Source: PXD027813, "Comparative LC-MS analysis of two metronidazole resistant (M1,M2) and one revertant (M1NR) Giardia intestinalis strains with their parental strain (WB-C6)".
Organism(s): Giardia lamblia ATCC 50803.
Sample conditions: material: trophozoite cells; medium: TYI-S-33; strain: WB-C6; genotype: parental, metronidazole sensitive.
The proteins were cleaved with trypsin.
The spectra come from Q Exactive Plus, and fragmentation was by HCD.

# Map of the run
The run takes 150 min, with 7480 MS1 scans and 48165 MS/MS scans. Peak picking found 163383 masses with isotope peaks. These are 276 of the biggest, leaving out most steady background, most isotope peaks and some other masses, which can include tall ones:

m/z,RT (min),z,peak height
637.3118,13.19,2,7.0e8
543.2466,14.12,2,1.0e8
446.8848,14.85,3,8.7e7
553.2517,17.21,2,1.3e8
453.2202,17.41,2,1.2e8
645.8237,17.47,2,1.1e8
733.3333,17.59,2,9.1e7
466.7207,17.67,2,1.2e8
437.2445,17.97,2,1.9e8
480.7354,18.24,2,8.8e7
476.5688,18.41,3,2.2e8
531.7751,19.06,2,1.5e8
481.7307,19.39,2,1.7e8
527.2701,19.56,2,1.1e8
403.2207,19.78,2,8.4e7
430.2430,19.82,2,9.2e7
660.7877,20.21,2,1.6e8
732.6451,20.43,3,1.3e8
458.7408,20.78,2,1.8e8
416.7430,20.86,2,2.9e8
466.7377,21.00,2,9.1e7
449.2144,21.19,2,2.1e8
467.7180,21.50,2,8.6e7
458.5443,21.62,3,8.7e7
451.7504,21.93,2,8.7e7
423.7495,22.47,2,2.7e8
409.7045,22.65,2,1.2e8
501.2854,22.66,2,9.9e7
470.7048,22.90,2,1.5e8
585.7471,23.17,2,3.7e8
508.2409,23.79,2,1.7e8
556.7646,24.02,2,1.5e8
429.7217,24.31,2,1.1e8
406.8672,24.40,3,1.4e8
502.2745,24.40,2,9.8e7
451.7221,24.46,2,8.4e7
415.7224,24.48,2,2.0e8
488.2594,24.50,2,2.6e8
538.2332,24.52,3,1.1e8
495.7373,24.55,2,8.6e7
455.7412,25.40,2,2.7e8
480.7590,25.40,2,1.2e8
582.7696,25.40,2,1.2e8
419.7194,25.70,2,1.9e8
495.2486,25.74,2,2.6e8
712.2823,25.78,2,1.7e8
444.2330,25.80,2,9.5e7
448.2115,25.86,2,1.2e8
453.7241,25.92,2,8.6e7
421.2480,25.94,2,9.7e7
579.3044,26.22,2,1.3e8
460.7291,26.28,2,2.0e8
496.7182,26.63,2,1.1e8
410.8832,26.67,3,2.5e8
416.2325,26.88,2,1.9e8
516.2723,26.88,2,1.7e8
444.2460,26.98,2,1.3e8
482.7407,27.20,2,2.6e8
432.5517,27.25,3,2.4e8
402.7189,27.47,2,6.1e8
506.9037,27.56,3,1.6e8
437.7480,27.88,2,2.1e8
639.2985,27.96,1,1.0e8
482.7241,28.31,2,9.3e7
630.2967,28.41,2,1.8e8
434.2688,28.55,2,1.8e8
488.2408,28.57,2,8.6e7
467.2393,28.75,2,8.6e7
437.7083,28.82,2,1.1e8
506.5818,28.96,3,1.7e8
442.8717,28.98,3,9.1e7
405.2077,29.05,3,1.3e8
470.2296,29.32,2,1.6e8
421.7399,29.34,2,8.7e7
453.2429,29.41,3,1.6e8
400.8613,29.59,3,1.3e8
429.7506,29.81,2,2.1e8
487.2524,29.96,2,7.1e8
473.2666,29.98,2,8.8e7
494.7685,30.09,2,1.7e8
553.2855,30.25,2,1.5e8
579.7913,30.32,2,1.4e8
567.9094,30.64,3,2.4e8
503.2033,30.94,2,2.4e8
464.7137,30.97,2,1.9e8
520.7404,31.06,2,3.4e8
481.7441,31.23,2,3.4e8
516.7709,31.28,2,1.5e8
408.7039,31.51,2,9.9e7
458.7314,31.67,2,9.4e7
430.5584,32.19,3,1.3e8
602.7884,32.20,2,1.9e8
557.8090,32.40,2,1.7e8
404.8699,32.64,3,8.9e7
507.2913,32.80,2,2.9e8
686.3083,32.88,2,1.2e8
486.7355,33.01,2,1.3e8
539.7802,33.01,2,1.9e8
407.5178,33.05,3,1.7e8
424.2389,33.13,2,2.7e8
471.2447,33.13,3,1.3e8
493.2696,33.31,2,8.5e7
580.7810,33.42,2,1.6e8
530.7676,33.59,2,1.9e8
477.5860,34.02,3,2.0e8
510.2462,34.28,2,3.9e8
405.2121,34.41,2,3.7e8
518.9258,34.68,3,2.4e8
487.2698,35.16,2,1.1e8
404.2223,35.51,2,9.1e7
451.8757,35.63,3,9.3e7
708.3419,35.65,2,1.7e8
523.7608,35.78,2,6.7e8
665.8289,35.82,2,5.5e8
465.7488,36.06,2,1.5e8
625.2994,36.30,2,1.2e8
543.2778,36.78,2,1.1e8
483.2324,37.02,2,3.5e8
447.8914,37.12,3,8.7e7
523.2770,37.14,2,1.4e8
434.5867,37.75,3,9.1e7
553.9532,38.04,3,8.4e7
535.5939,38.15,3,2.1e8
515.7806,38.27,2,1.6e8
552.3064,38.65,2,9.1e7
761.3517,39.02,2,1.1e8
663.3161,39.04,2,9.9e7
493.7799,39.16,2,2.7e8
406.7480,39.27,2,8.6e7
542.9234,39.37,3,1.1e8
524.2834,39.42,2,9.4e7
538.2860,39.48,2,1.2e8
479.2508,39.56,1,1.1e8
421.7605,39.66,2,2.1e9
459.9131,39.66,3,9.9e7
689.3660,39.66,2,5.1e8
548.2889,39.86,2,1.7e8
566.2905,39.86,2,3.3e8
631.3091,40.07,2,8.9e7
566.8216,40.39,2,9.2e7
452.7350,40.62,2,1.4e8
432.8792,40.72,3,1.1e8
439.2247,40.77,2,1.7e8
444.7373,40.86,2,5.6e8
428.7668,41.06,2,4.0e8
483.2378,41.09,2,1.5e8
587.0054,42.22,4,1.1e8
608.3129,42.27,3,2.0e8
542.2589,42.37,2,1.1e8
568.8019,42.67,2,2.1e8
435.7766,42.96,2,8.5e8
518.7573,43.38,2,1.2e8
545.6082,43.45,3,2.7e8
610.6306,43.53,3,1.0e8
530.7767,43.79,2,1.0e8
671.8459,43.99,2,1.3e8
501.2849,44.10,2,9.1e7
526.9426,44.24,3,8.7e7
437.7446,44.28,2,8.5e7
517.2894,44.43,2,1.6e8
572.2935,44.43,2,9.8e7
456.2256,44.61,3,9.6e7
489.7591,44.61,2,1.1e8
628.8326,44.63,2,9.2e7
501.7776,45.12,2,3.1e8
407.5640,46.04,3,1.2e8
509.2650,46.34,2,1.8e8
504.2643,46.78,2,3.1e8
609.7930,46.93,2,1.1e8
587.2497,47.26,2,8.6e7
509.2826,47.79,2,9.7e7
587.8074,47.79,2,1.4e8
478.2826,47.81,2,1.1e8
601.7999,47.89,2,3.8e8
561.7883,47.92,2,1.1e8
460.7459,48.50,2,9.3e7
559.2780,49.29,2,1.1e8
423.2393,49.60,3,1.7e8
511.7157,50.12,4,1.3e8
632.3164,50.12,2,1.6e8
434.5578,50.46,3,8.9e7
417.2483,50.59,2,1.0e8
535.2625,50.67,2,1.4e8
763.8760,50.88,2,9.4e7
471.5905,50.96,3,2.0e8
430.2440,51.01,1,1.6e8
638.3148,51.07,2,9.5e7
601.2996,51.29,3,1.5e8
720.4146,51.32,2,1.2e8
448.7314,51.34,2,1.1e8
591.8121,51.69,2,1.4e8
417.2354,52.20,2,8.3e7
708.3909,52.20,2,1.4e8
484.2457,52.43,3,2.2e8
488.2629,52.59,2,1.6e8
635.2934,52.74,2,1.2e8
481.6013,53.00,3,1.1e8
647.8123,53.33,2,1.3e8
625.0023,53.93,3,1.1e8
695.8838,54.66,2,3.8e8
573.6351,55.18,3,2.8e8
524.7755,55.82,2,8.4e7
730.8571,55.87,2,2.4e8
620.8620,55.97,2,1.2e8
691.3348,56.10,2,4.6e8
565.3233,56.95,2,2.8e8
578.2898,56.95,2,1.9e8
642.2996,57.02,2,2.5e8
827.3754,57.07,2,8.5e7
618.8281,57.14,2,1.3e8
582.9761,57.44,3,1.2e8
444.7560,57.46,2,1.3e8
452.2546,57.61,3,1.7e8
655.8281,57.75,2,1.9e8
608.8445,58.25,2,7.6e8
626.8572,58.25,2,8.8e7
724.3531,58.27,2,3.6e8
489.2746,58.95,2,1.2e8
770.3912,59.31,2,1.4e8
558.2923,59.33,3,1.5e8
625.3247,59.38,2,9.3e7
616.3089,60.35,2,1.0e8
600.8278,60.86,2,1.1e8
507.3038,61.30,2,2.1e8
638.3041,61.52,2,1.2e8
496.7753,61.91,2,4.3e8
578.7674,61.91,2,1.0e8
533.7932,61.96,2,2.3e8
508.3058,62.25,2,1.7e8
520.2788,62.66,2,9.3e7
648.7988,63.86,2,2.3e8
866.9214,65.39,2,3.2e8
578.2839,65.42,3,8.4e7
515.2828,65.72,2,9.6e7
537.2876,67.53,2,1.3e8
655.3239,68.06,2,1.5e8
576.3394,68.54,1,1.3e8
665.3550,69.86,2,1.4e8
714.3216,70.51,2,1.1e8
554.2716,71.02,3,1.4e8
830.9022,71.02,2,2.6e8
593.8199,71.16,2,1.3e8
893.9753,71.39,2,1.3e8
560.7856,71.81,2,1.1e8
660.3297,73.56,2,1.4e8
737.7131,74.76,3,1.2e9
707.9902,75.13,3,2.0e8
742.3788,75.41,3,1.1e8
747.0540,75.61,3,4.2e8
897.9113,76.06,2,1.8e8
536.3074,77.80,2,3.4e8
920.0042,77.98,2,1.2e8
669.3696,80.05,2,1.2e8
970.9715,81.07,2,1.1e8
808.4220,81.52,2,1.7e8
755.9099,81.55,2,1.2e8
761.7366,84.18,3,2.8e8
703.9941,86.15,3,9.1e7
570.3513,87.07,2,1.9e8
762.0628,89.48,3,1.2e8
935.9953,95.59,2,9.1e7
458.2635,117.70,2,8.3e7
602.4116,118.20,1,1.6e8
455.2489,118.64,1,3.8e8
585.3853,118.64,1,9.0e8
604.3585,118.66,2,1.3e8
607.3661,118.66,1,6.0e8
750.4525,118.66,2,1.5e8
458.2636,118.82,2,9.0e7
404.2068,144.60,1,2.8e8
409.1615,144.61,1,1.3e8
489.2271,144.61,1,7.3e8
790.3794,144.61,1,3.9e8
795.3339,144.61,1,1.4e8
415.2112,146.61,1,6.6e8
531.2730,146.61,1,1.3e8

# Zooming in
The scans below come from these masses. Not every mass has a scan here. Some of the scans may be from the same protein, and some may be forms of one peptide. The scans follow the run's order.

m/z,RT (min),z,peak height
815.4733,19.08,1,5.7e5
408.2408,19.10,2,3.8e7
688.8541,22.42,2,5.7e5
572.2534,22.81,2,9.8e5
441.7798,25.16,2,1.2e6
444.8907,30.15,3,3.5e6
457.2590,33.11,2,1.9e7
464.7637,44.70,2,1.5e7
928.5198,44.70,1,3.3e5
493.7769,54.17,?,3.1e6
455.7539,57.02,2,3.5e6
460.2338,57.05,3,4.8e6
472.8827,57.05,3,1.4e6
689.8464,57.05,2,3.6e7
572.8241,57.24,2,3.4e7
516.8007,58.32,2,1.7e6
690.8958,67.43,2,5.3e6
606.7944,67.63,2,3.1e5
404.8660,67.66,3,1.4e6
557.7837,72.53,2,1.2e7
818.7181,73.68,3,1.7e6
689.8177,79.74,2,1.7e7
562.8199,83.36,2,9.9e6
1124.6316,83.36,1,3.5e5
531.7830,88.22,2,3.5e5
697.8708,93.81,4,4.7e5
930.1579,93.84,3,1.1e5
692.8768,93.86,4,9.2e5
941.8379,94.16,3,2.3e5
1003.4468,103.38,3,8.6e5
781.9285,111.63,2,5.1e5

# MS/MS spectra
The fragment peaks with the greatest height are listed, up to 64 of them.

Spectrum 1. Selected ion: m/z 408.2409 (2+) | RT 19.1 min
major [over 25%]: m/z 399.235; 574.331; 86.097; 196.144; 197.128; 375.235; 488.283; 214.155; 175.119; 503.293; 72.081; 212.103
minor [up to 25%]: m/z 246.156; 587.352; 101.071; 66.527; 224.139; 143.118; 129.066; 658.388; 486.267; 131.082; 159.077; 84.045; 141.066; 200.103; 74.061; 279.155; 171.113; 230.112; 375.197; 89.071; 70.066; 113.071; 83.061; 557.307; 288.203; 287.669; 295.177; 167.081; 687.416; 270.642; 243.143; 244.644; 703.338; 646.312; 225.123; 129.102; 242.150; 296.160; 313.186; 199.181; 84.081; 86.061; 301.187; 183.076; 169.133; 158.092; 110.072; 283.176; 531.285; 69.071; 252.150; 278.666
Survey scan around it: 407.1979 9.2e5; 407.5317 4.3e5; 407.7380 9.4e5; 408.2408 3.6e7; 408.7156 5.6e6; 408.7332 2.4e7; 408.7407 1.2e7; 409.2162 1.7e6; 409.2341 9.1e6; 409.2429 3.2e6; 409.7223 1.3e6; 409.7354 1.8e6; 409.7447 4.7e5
Likeliest peptide: QIAQSIR (0.99)
From: Ankyrin repeat protein 1 (GL50803_0014859, A8B5K6)
Assignments:
84.045: Q-NH3 immonium
86.097: L/I immonium
101.071: a1
158.092: y1-NH3
175.119: y1
200.103: internal AQ
214.155: a2
224.139: b2-H2O
225.123: b2-NH3
242.150: b2
243.143: y4-H2O++
252.150: y4++
278.666: y5-H2O++
279.155: y5-NH3++
287.669: y5++
288.203: y2
295.177: b3-H2O
296.160: b3-NH3
313.186: b3
375.235: y3
399.235: p-H2O++
486.267: y4-NH3
503.293: y4
557.307: y5-NH3
574.331: y5
687.416: y6
Likely interfering peptide: GTAVIEAR, 2+, precursor 408.73. Ions: b2 159.077, b3 230.112, y2 246.156, y3 375.197, y4 488.283, y5 587.352, y6 658.388

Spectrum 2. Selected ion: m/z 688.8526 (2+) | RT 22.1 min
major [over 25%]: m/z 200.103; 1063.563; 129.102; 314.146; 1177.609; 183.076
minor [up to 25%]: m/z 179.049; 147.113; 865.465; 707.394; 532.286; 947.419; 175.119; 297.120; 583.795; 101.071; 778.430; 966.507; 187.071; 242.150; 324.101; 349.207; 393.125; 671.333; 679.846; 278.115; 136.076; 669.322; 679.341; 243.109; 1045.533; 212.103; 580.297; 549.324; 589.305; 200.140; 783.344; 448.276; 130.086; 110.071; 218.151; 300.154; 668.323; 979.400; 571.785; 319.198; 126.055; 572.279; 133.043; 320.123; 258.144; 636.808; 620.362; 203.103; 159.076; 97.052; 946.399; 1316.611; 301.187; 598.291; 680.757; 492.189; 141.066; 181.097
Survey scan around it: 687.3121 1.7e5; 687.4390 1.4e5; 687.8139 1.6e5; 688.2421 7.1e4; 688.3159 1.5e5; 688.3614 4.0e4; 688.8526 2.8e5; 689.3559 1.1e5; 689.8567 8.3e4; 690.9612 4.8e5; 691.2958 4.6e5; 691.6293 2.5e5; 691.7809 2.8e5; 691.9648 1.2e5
Likeliest peptide: AQNPTSASATVTTK (0.99)
From: Ankyrin repeat protein 1 (GL50803_0014859, A8B5K6)
Assignments:
101.071: Q immonium
129.102: y1-H2O
130.086: y1-NH3
141.066: internal SA-H2O
147.113: y1
159.076: internal SA
183.076: b2-NH3
200.103: b2
203.103: internal TT
212.103: internal NP
243.109: internal QN
297.120: b3-NH3
314.146: b3
349.207: y3
448.276: y4
532.286: y11++
549.324: y5
580.297: y12-H2O++
589.305: y12++
620.362: y6
679.846: p-H2O++
707.394: y7
778.430: y8
865.465: y9
966.507: y10
1063.563: y11
1177.609: y12

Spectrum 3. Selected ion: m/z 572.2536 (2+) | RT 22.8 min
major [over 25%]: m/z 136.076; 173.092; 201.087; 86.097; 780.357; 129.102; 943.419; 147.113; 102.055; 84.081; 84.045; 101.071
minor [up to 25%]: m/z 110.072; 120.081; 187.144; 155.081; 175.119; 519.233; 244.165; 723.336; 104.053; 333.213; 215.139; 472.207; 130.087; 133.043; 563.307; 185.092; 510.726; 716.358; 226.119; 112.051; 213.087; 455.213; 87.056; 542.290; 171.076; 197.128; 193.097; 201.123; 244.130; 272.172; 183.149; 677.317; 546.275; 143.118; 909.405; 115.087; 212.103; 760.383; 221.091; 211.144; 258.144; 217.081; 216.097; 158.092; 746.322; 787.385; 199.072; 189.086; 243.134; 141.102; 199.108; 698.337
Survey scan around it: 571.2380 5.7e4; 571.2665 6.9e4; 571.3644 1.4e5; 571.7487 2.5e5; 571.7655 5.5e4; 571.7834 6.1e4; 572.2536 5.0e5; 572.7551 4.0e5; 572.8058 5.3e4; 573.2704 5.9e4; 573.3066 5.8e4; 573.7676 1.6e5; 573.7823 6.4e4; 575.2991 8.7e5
Likeliest peptide: AEYGC(cam)TESVK (0.99)
From: Ankyrin repeat protein 1 (GL50803_0014859, A8B5K6)
Assignments:
84.045: E-H2O immonium
84.081: K-NH3 immonium
102.055: E immonium
129.102: y1-H2O
130.087: y1-NH3
133.043: C(cam) immonium
136.076: Y immonium
147.113: y1
173.092: a2
189.086: internal ES-CO
193.097: internal YG-CO
199.072: internal ES-H2O
201.087: b2
217.081: internal ES
221.091: internal YG
333.213: y3
472.207: y8++
546.275: y5-NH3
563.307: y5
723.336: y6
780.357: y7
943.419: y8

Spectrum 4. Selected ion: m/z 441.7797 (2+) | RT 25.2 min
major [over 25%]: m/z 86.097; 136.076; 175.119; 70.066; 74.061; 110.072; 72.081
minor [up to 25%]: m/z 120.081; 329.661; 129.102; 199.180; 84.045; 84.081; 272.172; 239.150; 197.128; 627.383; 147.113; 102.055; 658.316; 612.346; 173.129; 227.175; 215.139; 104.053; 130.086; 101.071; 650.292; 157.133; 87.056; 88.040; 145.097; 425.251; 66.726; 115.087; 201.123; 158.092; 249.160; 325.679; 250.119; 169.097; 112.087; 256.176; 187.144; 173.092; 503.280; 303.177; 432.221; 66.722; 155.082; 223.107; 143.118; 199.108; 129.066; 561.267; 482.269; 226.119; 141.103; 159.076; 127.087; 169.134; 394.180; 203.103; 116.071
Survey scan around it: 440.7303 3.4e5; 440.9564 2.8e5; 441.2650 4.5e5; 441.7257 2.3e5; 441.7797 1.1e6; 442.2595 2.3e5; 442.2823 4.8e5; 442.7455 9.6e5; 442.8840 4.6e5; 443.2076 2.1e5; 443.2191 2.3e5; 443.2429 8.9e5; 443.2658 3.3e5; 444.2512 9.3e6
Likeliest peptide: not identified

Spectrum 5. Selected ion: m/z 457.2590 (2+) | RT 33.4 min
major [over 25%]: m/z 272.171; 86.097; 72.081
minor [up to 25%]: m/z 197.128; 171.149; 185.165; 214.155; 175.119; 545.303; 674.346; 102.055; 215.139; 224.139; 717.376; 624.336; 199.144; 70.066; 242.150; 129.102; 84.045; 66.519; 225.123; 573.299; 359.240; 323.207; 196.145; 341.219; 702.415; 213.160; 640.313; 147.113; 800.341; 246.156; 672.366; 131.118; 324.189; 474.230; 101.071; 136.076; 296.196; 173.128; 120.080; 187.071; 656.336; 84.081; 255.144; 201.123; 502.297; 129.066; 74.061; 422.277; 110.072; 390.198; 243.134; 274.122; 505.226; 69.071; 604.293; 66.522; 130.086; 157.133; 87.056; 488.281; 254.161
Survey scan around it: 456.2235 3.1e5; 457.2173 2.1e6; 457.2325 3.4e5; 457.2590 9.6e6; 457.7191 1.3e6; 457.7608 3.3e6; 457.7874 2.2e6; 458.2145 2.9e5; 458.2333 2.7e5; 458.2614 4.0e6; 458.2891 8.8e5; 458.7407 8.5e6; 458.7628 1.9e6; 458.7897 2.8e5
Likeliest peptide: QLVVSDPR (0.99)
From: Ribosomal protein S16 (GL50803_004652, A8BKC6)
Assignments:
70.066: P immonium
72.081: V immonium
84.045: Q-NH3 immonium
86.097: L/I immonium
101.071: a1
171.149: internal VV-CO
175.119: y1
185.165: internal LV-CO
199.144: internal VV
213.160: internal LV
214.155: a2
224.139: b2-H2O
225.123: b2-NH3
242.150: b2
254.161: y2-H2O
255.144: y2-NH3
272.171: y2
323.207: b3-H2O
324.189: b3-NH3
341.219: b3
422.277: b4-H2O
474.230: y4
573.299: y5
624.336: b6-H2O
672.366: y6

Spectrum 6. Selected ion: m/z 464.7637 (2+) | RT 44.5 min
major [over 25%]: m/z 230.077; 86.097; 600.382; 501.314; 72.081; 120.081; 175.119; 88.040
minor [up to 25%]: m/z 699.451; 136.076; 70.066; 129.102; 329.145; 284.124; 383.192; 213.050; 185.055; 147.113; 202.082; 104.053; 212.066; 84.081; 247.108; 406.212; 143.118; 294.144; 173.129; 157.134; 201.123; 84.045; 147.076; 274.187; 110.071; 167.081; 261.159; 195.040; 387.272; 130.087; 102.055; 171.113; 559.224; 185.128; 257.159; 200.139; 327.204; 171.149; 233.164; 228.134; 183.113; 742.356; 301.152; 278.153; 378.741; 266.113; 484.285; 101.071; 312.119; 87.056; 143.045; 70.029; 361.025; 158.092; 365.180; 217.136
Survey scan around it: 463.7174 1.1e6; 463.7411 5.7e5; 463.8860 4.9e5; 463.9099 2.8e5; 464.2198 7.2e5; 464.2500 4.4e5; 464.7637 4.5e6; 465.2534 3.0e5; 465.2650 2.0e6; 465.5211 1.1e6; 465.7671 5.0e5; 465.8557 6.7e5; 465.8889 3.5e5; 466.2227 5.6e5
Likeliest peptide: DNVVNIVR (0.99)
From: Ankyrin repeat protein 1 (GL50803_0014859, A8B5K6)
Assignments:
72.081: V immonium
86.097: L/I immonium
87.056: N immonium
88.040: a1
158.092: y1-NH3
175.119: y1
200.139: internal NI-CO
202.082: a2
212.066: b2-H2O
213.050: b2-NH3
228.134: internal NI
230.077: b2
257.159: y2-NH3
274.187: y2
301.152: a3
312.119: b3-NH3
327.204: internal VNI
329.145: b3
387.272: y3
484.285: y4-NH3
501.314: y4
600.382: y5
699.451: y6

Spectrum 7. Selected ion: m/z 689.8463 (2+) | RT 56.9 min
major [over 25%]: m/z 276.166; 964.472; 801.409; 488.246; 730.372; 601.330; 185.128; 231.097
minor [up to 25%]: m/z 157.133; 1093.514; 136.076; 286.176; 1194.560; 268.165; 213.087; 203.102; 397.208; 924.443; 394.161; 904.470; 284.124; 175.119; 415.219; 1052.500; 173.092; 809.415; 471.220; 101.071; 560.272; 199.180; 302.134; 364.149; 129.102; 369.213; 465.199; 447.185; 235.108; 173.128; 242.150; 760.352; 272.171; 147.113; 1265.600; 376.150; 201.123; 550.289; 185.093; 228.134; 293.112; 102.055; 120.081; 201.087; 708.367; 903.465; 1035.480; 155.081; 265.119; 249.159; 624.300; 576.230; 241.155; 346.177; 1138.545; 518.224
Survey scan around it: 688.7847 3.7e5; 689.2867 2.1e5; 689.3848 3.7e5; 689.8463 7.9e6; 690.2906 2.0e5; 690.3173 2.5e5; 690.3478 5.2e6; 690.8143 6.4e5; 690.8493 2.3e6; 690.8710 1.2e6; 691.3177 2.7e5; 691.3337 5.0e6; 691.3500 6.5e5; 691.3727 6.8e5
Likeliest peptide: LATEYAELPDTR (0.99)
From: Ankyrin repeat protein 1 (GL50803_0014859, A8B5K6)
Assignments:
102.055: E immonium
136.076: Y immonium
155.081: internal AT-H2O
157.133: a2
173.092: internal AT
175.119: y1
185.093: internal PD-CO
185.128: b2
201.087: internal AE
203.102: internal TE-CO
213.087: internal PD
231.097: internal TE
235.108: internal YA
265.119: internal EY-CO
268.165: b3-H2O
276.166: y2
284.124: internal ATE-H2O
286.176: b3
293.112: internal EY
302.134: internal ATE
364.149: internal EYA
376.150: internal TEY-H2O
394.161: internal TEY
397.208: b4-H2O
415.219: b4
465.199: internal ATEY
471.220: y4-NH3
488.246: y4
560.272: b5-H2O
601.330: y5
624.300: y11-H2O++
730.372: y6
760.352: b7-H2O
801.409: y7
964.472: y8
1093.514: y9
1194.560: y10
1265.600: y11

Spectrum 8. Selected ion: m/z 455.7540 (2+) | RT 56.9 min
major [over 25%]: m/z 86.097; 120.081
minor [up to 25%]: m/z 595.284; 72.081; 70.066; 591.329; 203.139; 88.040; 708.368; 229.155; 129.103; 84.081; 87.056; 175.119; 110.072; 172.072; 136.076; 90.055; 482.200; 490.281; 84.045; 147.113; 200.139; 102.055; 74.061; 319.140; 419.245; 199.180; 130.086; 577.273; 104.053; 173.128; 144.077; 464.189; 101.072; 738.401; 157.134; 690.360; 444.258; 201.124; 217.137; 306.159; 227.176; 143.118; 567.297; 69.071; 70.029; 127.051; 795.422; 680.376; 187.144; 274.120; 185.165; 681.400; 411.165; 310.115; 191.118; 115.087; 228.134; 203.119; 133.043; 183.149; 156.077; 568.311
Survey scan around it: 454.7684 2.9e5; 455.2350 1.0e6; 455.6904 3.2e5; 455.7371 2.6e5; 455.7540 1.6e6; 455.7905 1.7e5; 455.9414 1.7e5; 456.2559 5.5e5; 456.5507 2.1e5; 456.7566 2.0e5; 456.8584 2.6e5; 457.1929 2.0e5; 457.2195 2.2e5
Likeliest peptide: DGHTALILA (0.99)
From: Ankyrin repeat protein 1 (GL50803_0014859, A8B5K6)
Assignments:
74.061: T immonium
86.097: L/I immonium
88.040: a1
90.055: y1
110.072: H immonium
199.180: internal LI-CO
203.139: y2
227.176: internal LI
310.115: b3
411.165: b4
464.189: b5-H2O
482.200: b5
577.273: b6-H2O
595.284: b6
680.376: a7
690.360: b7-H2O
708.368: b7

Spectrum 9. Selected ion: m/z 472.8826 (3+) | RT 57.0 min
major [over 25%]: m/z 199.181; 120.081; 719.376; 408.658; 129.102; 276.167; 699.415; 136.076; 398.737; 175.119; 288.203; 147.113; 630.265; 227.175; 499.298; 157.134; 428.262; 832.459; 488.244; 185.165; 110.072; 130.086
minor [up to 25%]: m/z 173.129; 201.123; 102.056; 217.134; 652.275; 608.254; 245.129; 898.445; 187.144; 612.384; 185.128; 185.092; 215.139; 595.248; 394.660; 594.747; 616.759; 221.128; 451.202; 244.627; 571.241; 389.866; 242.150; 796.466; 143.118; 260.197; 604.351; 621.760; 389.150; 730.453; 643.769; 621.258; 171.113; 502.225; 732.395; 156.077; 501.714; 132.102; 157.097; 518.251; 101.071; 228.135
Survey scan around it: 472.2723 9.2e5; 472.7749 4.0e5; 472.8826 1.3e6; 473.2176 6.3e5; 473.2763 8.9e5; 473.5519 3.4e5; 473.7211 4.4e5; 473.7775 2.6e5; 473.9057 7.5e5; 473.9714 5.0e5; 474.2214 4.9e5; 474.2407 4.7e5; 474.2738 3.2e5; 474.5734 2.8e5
Against scan 7, the neutral mass is about 37.95 Da heavier. The peaks in common include scan 7's b2, y1, y2 and y4.
Likeliest peptide: LATEYAELPDTR and a calcium ion in place of two protons (+37.947 Da), position not fixed by the fragments (0.90)
From: Ankyrin repeat protein 1 (GL50803_0014859, A8B5K6)
Assignments:
102.056: E immonium
136.076: Y immonium
157.134: a2
175.119: y1
185.128: b2
244.627: y4++
276.167: y2
488.244: y4
501.714: y8++
616.759: y10++
643.769: y11-NH3++
652.275: y11++

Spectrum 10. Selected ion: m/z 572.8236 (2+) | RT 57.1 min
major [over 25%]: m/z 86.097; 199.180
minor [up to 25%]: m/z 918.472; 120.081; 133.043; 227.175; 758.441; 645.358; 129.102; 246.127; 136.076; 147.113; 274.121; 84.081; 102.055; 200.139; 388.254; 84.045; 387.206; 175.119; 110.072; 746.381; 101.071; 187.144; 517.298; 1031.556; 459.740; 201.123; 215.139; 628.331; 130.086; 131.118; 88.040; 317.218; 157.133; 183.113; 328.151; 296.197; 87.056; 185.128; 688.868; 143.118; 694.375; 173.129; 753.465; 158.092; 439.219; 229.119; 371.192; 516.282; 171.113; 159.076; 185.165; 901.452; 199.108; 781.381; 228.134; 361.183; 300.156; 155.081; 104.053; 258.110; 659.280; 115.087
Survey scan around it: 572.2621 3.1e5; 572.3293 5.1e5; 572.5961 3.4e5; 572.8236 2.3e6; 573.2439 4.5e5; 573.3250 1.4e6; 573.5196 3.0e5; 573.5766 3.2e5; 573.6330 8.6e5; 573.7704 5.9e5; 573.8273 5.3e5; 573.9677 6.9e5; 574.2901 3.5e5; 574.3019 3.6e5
Likeliest peptide: ILC(cam)IQEAGIK (0.99)
From: Ankyrin repeat protein 1 (GL50803_0014859, A8B5K6)
Assignments:
84.045: E-H2O immonium
84.081: K-NH3 immonium
86.097: L/I immonium
101.071: Q immonium
102.055: E immonium
129.102: y1-H2O
130.086: y1-NH3
133.043: C(cam) immonium
143.118: internal GI-CO
147.113: y1
171.113: internal GI
199.180: a2
227.175: b2
246.127: internal LC(cam)-CO
258.110: internal QE
274.121: internal LC(cam)
317.218: y3
371.192: internal IQE
387.206: b3
388.254: y4
459.740: y8++
516.282: y9++
517.298: y5
628.331: y6-NH3
645.358: y6
758.441: y7
901.452: y8-NH3
918.472: y8
1031.556: y9

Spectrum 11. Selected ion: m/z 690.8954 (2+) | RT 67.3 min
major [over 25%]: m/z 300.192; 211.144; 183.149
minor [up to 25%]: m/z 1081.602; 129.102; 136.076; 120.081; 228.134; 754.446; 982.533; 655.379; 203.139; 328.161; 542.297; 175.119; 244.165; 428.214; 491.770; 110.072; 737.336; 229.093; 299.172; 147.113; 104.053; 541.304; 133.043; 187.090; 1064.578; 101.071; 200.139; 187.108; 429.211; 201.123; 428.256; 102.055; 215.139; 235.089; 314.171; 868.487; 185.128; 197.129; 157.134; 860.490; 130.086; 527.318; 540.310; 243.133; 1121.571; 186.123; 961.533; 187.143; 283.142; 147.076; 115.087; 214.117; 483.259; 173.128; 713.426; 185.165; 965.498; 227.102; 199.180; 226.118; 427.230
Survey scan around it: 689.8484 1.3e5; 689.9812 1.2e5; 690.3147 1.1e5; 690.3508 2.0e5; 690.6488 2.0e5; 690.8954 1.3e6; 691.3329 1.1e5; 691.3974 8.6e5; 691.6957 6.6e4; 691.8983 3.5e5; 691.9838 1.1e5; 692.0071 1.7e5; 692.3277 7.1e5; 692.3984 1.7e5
Likeliest peptide: AGKGDILVNNVPLA (0.99)
From: Ribosomal protein S16 (GL50803_004652, A8BKC6)
Assignments:
101.071: a2
185.128: y2-H2O
203.139: y2
300.192: y3
328.161: internal VNN
427.230: internal VNNV
429.211: b5
483.259: b10-NH3++
491.770: b10++
541.304: b11++
542.297: b6
655.379: b7
754.446: b8
868.487: b9
965.498: b10-NH3
982.533: b10
1064.578: b11-NH3
1081.602: b11

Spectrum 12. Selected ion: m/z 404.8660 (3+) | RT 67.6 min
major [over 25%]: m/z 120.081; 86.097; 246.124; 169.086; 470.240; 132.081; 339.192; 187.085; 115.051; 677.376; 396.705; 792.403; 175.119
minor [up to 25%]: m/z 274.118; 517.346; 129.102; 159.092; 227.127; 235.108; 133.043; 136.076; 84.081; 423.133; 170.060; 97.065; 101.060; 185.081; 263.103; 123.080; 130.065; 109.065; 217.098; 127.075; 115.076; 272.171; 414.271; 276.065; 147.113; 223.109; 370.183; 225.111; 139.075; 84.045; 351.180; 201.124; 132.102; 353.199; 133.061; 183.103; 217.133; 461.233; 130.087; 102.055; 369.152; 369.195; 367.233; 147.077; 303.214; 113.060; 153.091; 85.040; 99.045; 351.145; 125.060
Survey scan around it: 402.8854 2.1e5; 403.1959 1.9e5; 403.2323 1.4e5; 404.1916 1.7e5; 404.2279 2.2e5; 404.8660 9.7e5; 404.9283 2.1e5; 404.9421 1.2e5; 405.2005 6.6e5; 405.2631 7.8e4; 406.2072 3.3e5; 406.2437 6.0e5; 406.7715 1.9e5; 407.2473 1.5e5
Likeliest peptide: SWFDC(cam)ITKR (0.99)
From: Ankyrin repeat protein 1 (GL50803_0014859, A8B5K6)
Assignments:
84.081: K-NH3 immonium
86.097: L/I immonium
120.081: F immonium
133.043: C(cam) immonium
159.092: W immonium
175.119: y1
235.108: internal FD-CO
246.124: a2
263.103: internal FD
274.118: b2
276.065: internal DC(cam)
303.214: y2
339.192: y5++
396.705: y6++
423.133: internal FDC(cam)
461.233: y7-H2O++
470.240: y7++
517.346: y4
677.376: y5
792.403: y6

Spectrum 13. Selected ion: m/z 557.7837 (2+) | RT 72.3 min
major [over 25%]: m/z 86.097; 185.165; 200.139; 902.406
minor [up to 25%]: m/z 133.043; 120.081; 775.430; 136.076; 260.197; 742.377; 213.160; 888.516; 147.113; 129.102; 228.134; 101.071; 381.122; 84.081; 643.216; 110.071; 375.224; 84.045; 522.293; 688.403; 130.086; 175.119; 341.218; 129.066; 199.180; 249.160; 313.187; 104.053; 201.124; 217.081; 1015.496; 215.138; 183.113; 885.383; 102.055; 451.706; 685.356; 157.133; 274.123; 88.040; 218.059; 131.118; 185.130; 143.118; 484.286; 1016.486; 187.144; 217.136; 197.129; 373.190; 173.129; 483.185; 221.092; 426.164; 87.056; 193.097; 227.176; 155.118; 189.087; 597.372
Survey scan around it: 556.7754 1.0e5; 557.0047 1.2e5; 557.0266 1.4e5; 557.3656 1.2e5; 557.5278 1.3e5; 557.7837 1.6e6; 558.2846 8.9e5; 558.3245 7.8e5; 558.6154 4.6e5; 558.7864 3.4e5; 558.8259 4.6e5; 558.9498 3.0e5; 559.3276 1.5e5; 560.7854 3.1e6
Likeliest peptide: VLC(cam)GYFDLK (0.99)
From: Ankyrin repeat protein 1 (GL50803_0014859, A8B5K6)
Assignments:
84.081: K-NH3 immonium
86.097: L/I immonium
88.040: D immonium
120.081: F immonium
129.102: y1-H2O
130.086: y1-NH3
133.043: C(cam) immonium
136.076: Y immonium
147.113: y1
185.165: a2
193.097: internal GY-CO
213.160: b2
218.059: internal C(cam)G
221.092: internal GY
260.197: y2
274.123: internal LC(cam)
373.190: b3
375.224: y3
381.122: internal C(cam)GY
426.164: internal YFD
451.706: y7++
483.185: internal GYFD
522.293: y4
685.356: y5
742.377: y6
885.383: y7-NH3
902.406: y7
1015.496: y8

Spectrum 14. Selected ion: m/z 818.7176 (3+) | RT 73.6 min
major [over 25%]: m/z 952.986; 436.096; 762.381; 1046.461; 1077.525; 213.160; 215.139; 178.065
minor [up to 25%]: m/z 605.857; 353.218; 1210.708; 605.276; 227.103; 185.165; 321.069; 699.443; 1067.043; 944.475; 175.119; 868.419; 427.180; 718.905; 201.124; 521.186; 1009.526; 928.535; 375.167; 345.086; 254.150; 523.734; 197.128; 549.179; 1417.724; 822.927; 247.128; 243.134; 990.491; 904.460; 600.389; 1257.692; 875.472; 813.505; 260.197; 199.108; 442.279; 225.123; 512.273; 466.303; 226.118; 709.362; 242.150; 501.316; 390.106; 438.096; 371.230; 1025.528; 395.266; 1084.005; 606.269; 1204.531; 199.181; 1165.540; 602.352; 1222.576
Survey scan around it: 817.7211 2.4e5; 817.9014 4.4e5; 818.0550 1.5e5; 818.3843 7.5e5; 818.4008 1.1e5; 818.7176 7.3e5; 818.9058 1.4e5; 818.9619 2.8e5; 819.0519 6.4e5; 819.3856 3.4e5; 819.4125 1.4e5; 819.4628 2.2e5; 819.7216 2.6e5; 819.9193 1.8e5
Likeliest peptide: C(cam)C(cam)DLPYNLC(cam)SNKDNVVNIVR picked at isotope +1 (0.99)
From: Ankyrin repeat protein 1 (GL50803_0014859, A8B5K6)
Assignments:
175.119: y1
321.069: b2
375.167: internal PYN
436.096: b3
501.316: y4
521.186: a4
549.179: b4
600.389: y5
709.362: y12++
822.927: y14++
904.460: y15++
944.475: y16-NH3++
952.986: y16++
1009.526: y17++
1067.043: y18++
1257.692: y11
1417.724: y12

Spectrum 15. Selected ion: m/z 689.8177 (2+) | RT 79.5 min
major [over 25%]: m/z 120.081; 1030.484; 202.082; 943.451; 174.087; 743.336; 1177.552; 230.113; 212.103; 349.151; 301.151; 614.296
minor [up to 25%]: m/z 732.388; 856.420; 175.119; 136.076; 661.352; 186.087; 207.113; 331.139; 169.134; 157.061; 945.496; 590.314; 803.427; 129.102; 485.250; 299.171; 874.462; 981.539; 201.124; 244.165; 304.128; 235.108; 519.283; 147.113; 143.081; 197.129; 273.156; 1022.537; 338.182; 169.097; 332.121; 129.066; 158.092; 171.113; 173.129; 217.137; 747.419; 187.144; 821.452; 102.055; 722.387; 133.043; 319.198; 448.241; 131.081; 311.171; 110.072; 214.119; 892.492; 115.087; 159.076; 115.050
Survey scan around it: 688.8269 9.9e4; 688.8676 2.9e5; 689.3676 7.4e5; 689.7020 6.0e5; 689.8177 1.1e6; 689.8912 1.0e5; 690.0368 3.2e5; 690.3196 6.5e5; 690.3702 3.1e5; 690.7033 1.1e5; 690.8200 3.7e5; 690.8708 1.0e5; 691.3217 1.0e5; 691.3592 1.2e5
Likeliest peptide: NSFSSLEEFYR (0.99)
From: Ankyrin repeat protein 1 (GL50803_0014859, A8B5K6)
Assignments:
102.055: E immonium
120.081: F immonium
136.076: Y immonium
158.092: y1-NH3
173.129: internal SL-CO
174.087: a2
175.119: y1
201.124: internal SL
202.082: b2
207.113: internal SF-CO
235.108: internal SF
331.139: b3-H2O
332.121: b3-NH3
338.182: y2
349.151: b3
485.250: y3
614.296: y4
743.336: y5
856.420: y6
943.451: y7
1030.484: y8
1177.552: y9

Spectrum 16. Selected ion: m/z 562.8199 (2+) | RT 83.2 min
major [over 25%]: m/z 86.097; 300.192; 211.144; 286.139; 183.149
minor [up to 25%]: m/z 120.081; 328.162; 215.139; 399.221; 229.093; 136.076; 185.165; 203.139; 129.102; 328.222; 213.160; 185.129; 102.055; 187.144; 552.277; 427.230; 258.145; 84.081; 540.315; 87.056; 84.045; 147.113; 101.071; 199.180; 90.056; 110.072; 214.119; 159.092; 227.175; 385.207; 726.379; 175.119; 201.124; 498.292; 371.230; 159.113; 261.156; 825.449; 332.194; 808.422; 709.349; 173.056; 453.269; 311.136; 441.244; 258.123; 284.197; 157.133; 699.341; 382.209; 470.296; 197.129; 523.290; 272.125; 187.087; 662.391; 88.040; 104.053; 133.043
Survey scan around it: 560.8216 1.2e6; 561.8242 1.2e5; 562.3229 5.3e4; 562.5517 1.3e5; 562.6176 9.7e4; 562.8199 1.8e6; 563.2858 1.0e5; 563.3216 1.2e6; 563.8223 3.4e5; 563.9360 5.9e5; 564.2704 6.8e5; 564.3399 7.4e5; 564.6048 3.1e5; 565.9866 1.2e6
Compared with scan 11, this peptide measures about 256.15 Da lighter. The peaks in common include scan 11's y2 and y3. Shifted by that mass: that scan's b5 to 173.056 (b2 here), b6 to 286.139 (b3 here), b7 to 399.221 (b4 here), b8 to 498.292 (b5 here), b10 to 726.379 (b7 here).
Likeliest peptide: GDILVNNVPLA (0.99)
From: Ribosomal protein S16 (GL50803_004652, A8BKC6)
Assignments:
86.097: L/I immonium
87.056: N immonium
88.040: D immonium
90.056: y1
173.056: b2
183.149: internal PL-CO
185.129: y2-H2O
185.165: internal LV-CO
197.129: internal VP
199.180: internal IL-CO
203.139: y2
211.144: internal PL
213.160: internal LV
214.119: internal VN
227.175: internal IL
229.093: internal NN
258.145: a3
286.139: b3
300.192: y3
328.162: internal VNN
371.230: a4
399.221: b4
427.230: internal VNNV
441.244: internal LVNN
470.296: a5
498.292: b5
709.349: b7-NH3
726.379: b7
808.422: b8-NH3
825.449: b8

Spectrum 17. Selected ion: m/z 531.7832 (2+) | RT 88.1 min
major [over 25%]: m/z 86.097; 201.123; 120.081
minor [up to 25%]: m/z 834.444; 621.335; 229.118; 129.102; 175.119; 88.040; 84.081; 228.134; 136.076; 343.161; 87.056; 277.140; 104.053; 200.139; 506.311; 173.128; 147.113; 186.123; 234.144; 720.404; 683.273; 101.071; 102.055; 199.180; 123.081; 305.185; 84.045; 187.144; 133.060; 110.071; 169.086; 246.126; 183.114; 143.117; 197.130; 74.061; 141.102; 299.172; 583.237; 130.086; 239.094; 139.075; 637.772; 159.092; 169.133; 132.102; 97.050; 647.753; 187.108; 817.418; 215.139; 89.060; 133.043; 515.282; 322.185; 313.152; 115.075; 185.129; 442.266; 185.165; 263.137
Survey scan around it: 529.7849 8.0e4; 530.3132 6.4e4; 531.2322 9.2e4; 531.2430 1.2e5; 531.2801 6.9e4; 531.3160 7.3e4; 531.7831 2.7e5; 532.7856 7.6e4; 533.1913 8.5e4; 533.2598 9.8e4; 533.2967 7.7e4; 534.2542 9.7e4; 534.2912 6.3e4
Likeliest peptide: DINVDALFR (0.99)
From: Ankyrin repeat protein 1 (GL50803_0016914, A8B9G8)
Assignments:
86.097: L/I immonium
87.056: N immonium
88.040: a1
120.081: F immonium
175.119: y1
185.129: internal AL
200.139: internal IN-CO
201.123: a2
228.134: internal IN
229.118: b2
322.185: y2
343.161: b3
506.311: y4
621.335: y5
720.404: y6
817.418: y7-NH3
834.444: y7

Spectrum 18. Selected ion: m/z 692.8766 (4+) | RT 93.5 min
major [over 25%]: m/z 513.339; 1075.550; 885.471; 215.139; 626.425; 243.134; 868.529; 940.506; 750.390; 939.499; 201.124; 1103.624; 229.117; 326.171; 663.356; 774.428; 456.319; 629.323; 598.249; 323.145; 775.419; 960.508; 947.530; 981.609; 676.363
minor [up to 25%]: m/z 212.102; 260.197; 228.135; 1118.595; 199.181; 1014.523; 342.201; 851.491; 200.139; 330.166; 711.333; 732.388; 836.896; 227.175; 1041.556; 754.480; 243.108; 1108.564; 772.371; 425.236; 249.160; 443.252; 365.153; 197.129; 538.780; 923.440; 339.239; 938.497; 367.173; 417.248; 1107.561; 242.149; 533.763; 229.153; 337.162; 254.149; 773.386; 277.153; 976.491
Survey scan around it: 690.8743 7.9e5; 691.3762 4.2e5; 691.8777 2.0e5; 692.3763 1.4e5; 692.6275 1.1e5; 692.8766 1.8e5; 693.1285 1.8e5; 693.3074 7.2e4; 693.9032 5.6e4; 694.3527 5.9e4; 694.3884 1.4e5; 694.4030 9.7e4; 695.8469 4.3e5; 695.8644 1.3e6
Likeliest peptide: VGQAHGISPLDPNQEELLNQLGPVLK picked at isotope +2 (0.99)
From: Ankyrin repeat protein 1 (GL50803_0014859, A8B5K6)
Assignments:
254.149: internal GPV
260.197: y2
326.171: internal PLD
337.162: internal QAH
456.319: y4
513.339: y5
598.249: internal PNQEE
626.425: y6
663.356: b7
711.333: internal PNQEEL
732.388: b8-H2O
750.390: b8
754.480: y7
772.371: b15++
836.896: b16++
851.491: y8-NH3
868.529: y8
981.609: y9
1075.550: b11

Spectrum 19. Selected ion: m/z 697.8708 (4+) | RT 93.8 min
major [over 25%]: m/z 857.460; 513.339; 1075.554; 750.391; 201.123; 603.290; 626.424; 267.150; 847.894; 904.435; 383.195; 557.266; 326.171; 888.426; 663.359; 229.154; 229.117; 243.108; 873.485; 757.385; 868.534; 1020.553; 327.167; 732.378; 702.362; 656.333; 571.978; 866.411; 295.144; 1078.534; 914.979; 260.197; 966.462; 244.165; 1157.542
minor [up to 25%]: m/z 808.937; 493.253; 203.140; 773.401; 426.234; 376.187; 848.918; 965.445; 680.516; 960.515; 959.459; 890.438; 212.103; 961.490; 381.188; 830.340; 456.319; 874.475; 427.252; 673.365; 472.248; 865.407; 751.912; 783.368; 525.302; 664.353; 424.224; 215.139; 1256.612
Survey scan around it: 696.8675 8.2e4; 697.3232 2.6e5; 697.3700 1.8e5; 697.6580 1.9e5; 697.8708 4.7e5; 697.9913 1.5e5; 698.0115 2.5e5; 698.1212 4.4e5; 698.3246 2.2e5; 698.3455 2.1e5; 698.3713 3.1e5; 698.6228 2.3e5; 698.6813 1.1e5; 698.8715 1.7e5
Likeliest peptide: VGQAHGISPLDPNQEELLNQLGPVLK, carrying a sodium ion in place of a proton (+21.982 Da) at an undetermined site (0.90)
From: Ankyrin repeat protein 1 (GL50803_0014859, A8B5K6)
Assignments:
201.123: internal IS
212.103: internal PN
229.117: internal LD
243.108: internal NQ
260.197: y2
267.150: b3-H2O
326.171: internal PLD
424.224: b9++
456.319: y4
472.248: b10-NH3++
493.253: b5
513.339: y5
626.424: y6
663.359: b7
732.378: b8-H2O
750.391: b8
751.912: y13++
783.368: b15++
808.937: y14++
847.894: b16++
857.460: y15++
868.534: y8
904.435: b17++
914.979: y16++
1075.554: b11

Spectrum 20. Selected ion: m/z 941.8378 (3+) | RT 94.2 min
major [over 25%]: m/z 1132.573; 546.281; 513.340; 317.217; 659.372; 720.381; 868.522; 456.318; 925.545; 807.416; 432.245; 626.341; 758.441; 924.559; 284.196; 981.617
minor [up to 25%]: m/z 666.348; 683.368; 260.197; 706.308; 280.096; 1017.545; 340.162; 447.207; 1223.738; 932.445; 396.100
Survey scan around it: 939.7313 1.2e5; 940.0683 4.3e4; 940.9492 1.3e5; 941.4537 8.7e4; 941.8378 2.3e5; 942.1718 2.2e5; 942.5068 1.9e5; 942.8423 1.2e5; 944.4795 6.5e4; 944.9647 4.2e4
Likeliest peptide: (cam)-VGQAHGISPLDPNQEELLNQLGPVLK (0.20); VGQAH(cam)GISPLDPNQEELLNQLGPVLK (0.20); other (0.60)
Localization is not certain.
From: Ankyrin repeat protein 1 (GL50803_0014859, A8B5K6), if the peptide is right
Assignments (first sequence):
260.197: y2
340.162: internal PNQ
456.318: y4
513.340: y5
720.381: b7
807.416: b8
868.522: y8
981.617: y9
1017.545: b10
1132.573: b11
1223.738: y11

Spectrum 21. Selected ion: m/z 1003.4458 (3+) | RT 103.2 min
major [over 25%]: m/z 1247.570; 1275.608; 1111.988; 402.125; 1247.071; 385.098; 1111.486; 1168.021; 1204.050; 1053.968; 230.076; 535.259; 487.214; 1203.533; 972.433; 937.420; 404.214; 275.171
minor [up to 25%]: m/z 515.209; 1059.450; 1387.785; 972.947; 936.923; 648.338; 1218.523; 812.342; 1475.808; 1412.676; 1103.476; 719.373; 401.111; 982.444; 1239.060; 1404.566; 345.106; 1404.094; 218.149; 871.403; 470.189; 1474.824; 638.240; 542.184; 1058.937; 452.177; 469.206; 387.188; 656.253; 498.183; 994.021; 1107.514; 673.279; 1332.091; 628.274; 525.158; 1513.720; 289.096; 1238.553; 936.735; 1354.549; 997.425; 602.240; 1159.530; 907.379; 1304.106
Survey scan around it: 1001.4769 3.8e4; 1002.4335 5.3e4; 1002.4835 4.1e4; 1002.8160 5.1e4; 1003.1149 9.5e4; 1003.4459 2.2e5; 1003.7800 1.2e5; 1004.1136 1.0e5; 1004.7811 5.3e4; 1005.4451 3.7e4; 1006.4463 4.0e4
Likeliest peptide: DNDGLSALDYAMNNTHPAC(cam)VEAIMEAGK picked at isotope +1 (0.98)
From: Ankyrin repeat protein 1 (GL50803_0014859, A8B5K6)
Assignments:
230.076: b2
275.171: y3
345.106: b3
385.098: b4-NH3
387.188: y4-NH3
402.125: b4
404.214: y4
487.214: a5
498.183: b5-NH3
515.209: b5
535.259: y5
602.240: b6
628.274: internal PAC(cam)VEA
648.338: y6
656.253: b7-NH3
673.279: b7
719.373: y7
871.403: y16++
936.923: y17++
937.420: y17++ isotope
972.433: y18++
997.425: p-NH3+++
1053.968: y19++
1107.514: y10
1111.486: y20++
1111.988: y20++ isotope
1159.530: y21-NH3++
1168.021: y21++
1203.533: y22++
1238.553: y23-NH3++
1239.060: y23-NH3++ isotope
1247.071: y23++
1247.570: y23++ isotope
1275.608: y12
1412.676: y13
1513.720: y14

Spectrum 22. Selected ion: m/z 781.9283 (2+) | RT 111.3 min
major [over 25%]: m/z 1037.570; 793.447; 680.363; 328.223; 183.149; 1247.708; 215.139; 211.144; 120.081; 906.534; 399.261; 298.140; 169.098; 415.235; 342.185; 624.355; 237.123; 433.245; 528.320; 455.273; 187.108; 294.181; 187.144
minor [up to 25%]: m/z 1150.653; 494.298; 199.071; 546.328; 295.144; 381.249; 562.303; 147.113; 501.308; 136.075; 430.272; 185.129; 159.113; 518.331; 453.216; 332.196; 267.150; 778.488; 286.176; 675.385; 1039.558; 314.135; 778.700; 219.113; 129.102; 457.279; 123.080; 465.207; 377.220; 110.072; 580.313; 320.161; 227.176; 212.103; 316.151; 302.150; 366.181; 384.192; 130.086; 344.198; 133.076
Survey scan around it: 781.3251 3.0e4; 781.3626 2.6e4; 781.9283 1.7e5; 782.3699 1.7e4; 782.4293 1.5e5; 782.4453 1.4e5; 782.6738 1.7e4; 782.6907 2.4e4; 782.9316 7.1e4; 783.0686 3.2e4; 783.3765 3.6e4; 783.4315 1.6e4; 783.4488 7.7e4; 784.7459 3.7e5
Likeliest peptide: VSEPIMILGESLFK (0.99)
From: Ribosomal protein S16 (GL50803_004652, A8BKC6)
Assignments:
120.081: F immonium
129.102: y1-H2O
130.086: y1-NH3
147.113: y1
159.113: a2
169.098: b2-H2O
183.149: internal PI-CO
187.108: b2
211.144: internal PI
227.176: internal IL
294.181: y2
298.140: b3-H2O
314.135: internal SEP
316.151: b3
342.185: internal PIM
415.235: internal MILG
455.273: internal PIMI
494.298: y4
624.355: y11++
680.363: y6
793.447: y7
906.534: y8
1037.570: y9
1150.653: y10
1247.708: y11

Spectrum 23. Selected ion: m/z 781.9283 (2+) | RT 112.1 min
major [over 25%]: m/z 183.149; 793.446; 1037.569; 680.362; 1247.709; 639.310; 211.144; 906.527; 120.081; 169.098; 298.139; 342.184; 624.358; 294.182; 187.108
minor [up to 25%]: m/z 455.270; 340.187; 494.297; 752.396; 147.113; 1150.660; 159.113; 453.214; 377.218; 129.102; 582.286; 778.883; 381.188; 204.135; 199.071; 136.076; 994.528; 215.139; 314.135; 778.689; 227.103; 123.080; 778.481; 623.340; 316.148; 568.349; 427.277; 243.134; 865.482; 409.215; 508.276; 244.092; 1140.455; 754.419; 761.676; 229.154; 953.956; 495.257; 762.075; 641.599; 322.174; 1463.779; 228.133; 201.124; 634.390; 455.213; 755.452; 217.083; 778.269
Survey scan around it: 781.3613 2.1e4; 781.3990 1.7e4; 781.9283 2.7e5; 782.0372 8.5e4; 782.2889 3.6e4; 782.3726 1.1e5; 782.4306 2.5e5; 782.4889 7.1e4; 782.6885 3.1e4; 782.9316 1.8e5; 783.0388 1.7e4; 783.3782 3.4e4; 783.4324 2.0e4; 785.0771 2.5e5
The same precursor as scan 22. The peaks in common include scan 22's y4, y6, y7, y8, y9, y10, y11 and y11++.
Likeliest peptide: VSEPIMILGESLFK (0.99)
From: Ribosomal protein S16 (GL50803_004652, A8BKC6)
Assignments:
120.081: F immonium
129.102: y1-H2O
147.113: y1
159.113: a2
169.098: b2-H2O
183.149: internal PI-CO
187.108: b2
199.071: internal SE-H2O
201.124: internal SL
211.144: internal PI
217.083: internal SE
227.103: internal EP
294.182: y2
298.139: b3-H2O
314.135: internal SEP
316.148: b3
322.174: internal EPI-H2O
340.187: internal EPI
342.184: internal PIM
455.270: internal PIMI
494.297: y4
508.276: b5-H2O
623.340: y5
624.358: y11++
680.362: y6
752.396: b7-H2O
793.446: y7
865.482: b8-H2O
906.527: y8
1037.569: y9
1150.660: y10
1247.709: y11
1463.779: y13

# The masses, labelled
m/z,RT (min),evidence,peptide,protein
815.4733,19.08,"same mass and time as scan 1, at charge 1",QIAQSIR,Ankyrin repeat protein 1 (A8B5K6)
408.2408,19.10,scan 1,QIAQSIR,Ankyrin repeat protein 1 (A8B5K6)
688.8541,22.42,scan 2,AQNPTSASATVTTK,Ankyrin repeat protein 1 (A8B5K6)
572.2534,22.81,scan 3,AEYGC(cam)TESVK,Ankyrin repeat protein 1 (A8B5K6)
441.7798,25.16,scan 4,not assigned,-
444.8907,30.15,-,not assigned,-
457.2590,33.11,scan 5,QLVVSDPR,Ribosomal protein S16 (A8BKC6)
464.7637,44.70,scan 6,DNVVNIVR,Ankyrin repeat protein 1 (A8B5K6)
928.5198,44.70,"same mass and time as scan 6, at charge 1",DNVVNIVR,Ankyrin repeat protein 1 (A8B5K6)
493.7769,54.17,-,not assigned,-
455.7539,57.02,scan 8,DGHTALILA,Ankyrin repeat protein 1 (A8B5K6)
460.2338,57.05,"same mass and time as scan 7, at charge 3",LATEYAELPDTR,Ankyrin repeat protein 1 (A8B5K6)
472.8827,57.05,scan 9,LATEYAELPDTR + a calcium ion in place of two protons (+37.947 Da) (site open),Ankyrin repeat protein 1 (A8B5K6)
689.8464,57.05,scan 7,LATEYAELPDTR,Ankyrin repeat protein 1 (A8B5K6)
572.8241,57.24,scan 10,ILC(cam)IQEAGIK,Ankyrin repeat protein 1 (A8B5K6)
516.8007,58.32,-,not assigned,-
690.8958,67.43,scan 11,AGKGDILVNNVPLA,Ribosomal protein S16 (A8BKC6)
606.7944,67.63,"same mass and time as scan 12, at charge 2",SWFDC(cam)ITKR,Ankyrin repeat protein 1 (A8B5K6)
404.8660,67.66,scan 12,SWFDC(cam)ITKR,Ankyrin repeat protein 1 (A8B5K6)
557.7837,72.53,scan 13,VLC(cam)GYFDLK,Ankyrin repeat protein 1 (A8B5K6)
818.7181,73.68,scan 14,C(cam)C(cam)DLPYNLC(cam)SNKDNVVNIVR picked at isotope +1,Ankyrin repeat protein 1 (A8B5K6)
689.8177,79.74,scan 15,NSFSSLEEFYR,Ankyrin repeat protein 1 (A8B5K6)
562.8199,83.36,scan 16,GDILVNNVPLA,Ribosomal protein S16 (A8BKC6)
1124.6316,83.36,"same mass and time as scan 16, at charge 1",GDILVNNVPLA,Ribosomal protein S16 (A8BKC6)
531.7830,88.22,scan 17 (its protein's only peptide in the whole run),DINVDALFR,Ankyrin repeat protein 1 (A8B9G8) (rests on one peptide)
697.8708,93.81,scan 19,VGQAHGISPLDPNQEELLNQLGPVLK with a sodium ion in place of a proton (+21.982 Da); the site is not settled,Ankyrin repeat protein 1 (A8B5K6)
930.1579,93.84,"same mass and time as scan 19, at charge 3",VGQAHGISPLDPNQEELLNQLGPVLK + a sodium ion in place of a proton (+21.982 Da) (site open),Ankyrin repeat protein 1 (A8B5K6)
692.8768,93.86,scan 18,VGQAHGISPLDPNQEELLNQLGPVLK picked at isotope +2,Ankyrin repeat protein 1 (A8B5K6)
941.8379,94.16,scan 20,(cam)-VGQAHGISPLDPNQEELLNQLGPVLK (only a guess),"Ankyrin repeat protein 1 (A8B5K6), if the peptide is right"
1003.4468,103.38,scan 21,DNDGLSALDYAMNNTHPAC(cam)VEAIMEAGK picked at isotope +1,Ankyrin repeat protein 1 (A8B5K6)
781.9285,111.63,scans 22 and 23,VSEPIMILGESLFK,Ribosomal protein S16 (A8BKC6)

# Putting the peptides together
- Scans 1, 2, 3, 6, 7, 8, 9, 10, 12, 13, 14, 15, 18, 19 and 21: 13 peptides of Ankyrin repeat protein 1 (GL50803_0014859, A8B5K6). These scans cover residues 9-17, 55-64, 67-75, 107-125, 128-155, 164-193, 196-215 and 222-261 of its 925 residues. Scan 20 may belong here too.
- Scans 5, 11, 16, 22 and 23: 4 peptides of Ribosomal protein S16 (GL50803_004652, A8BKC6). These scans cover residues 42-55, 66-79 and 130-137 of its 158 residues.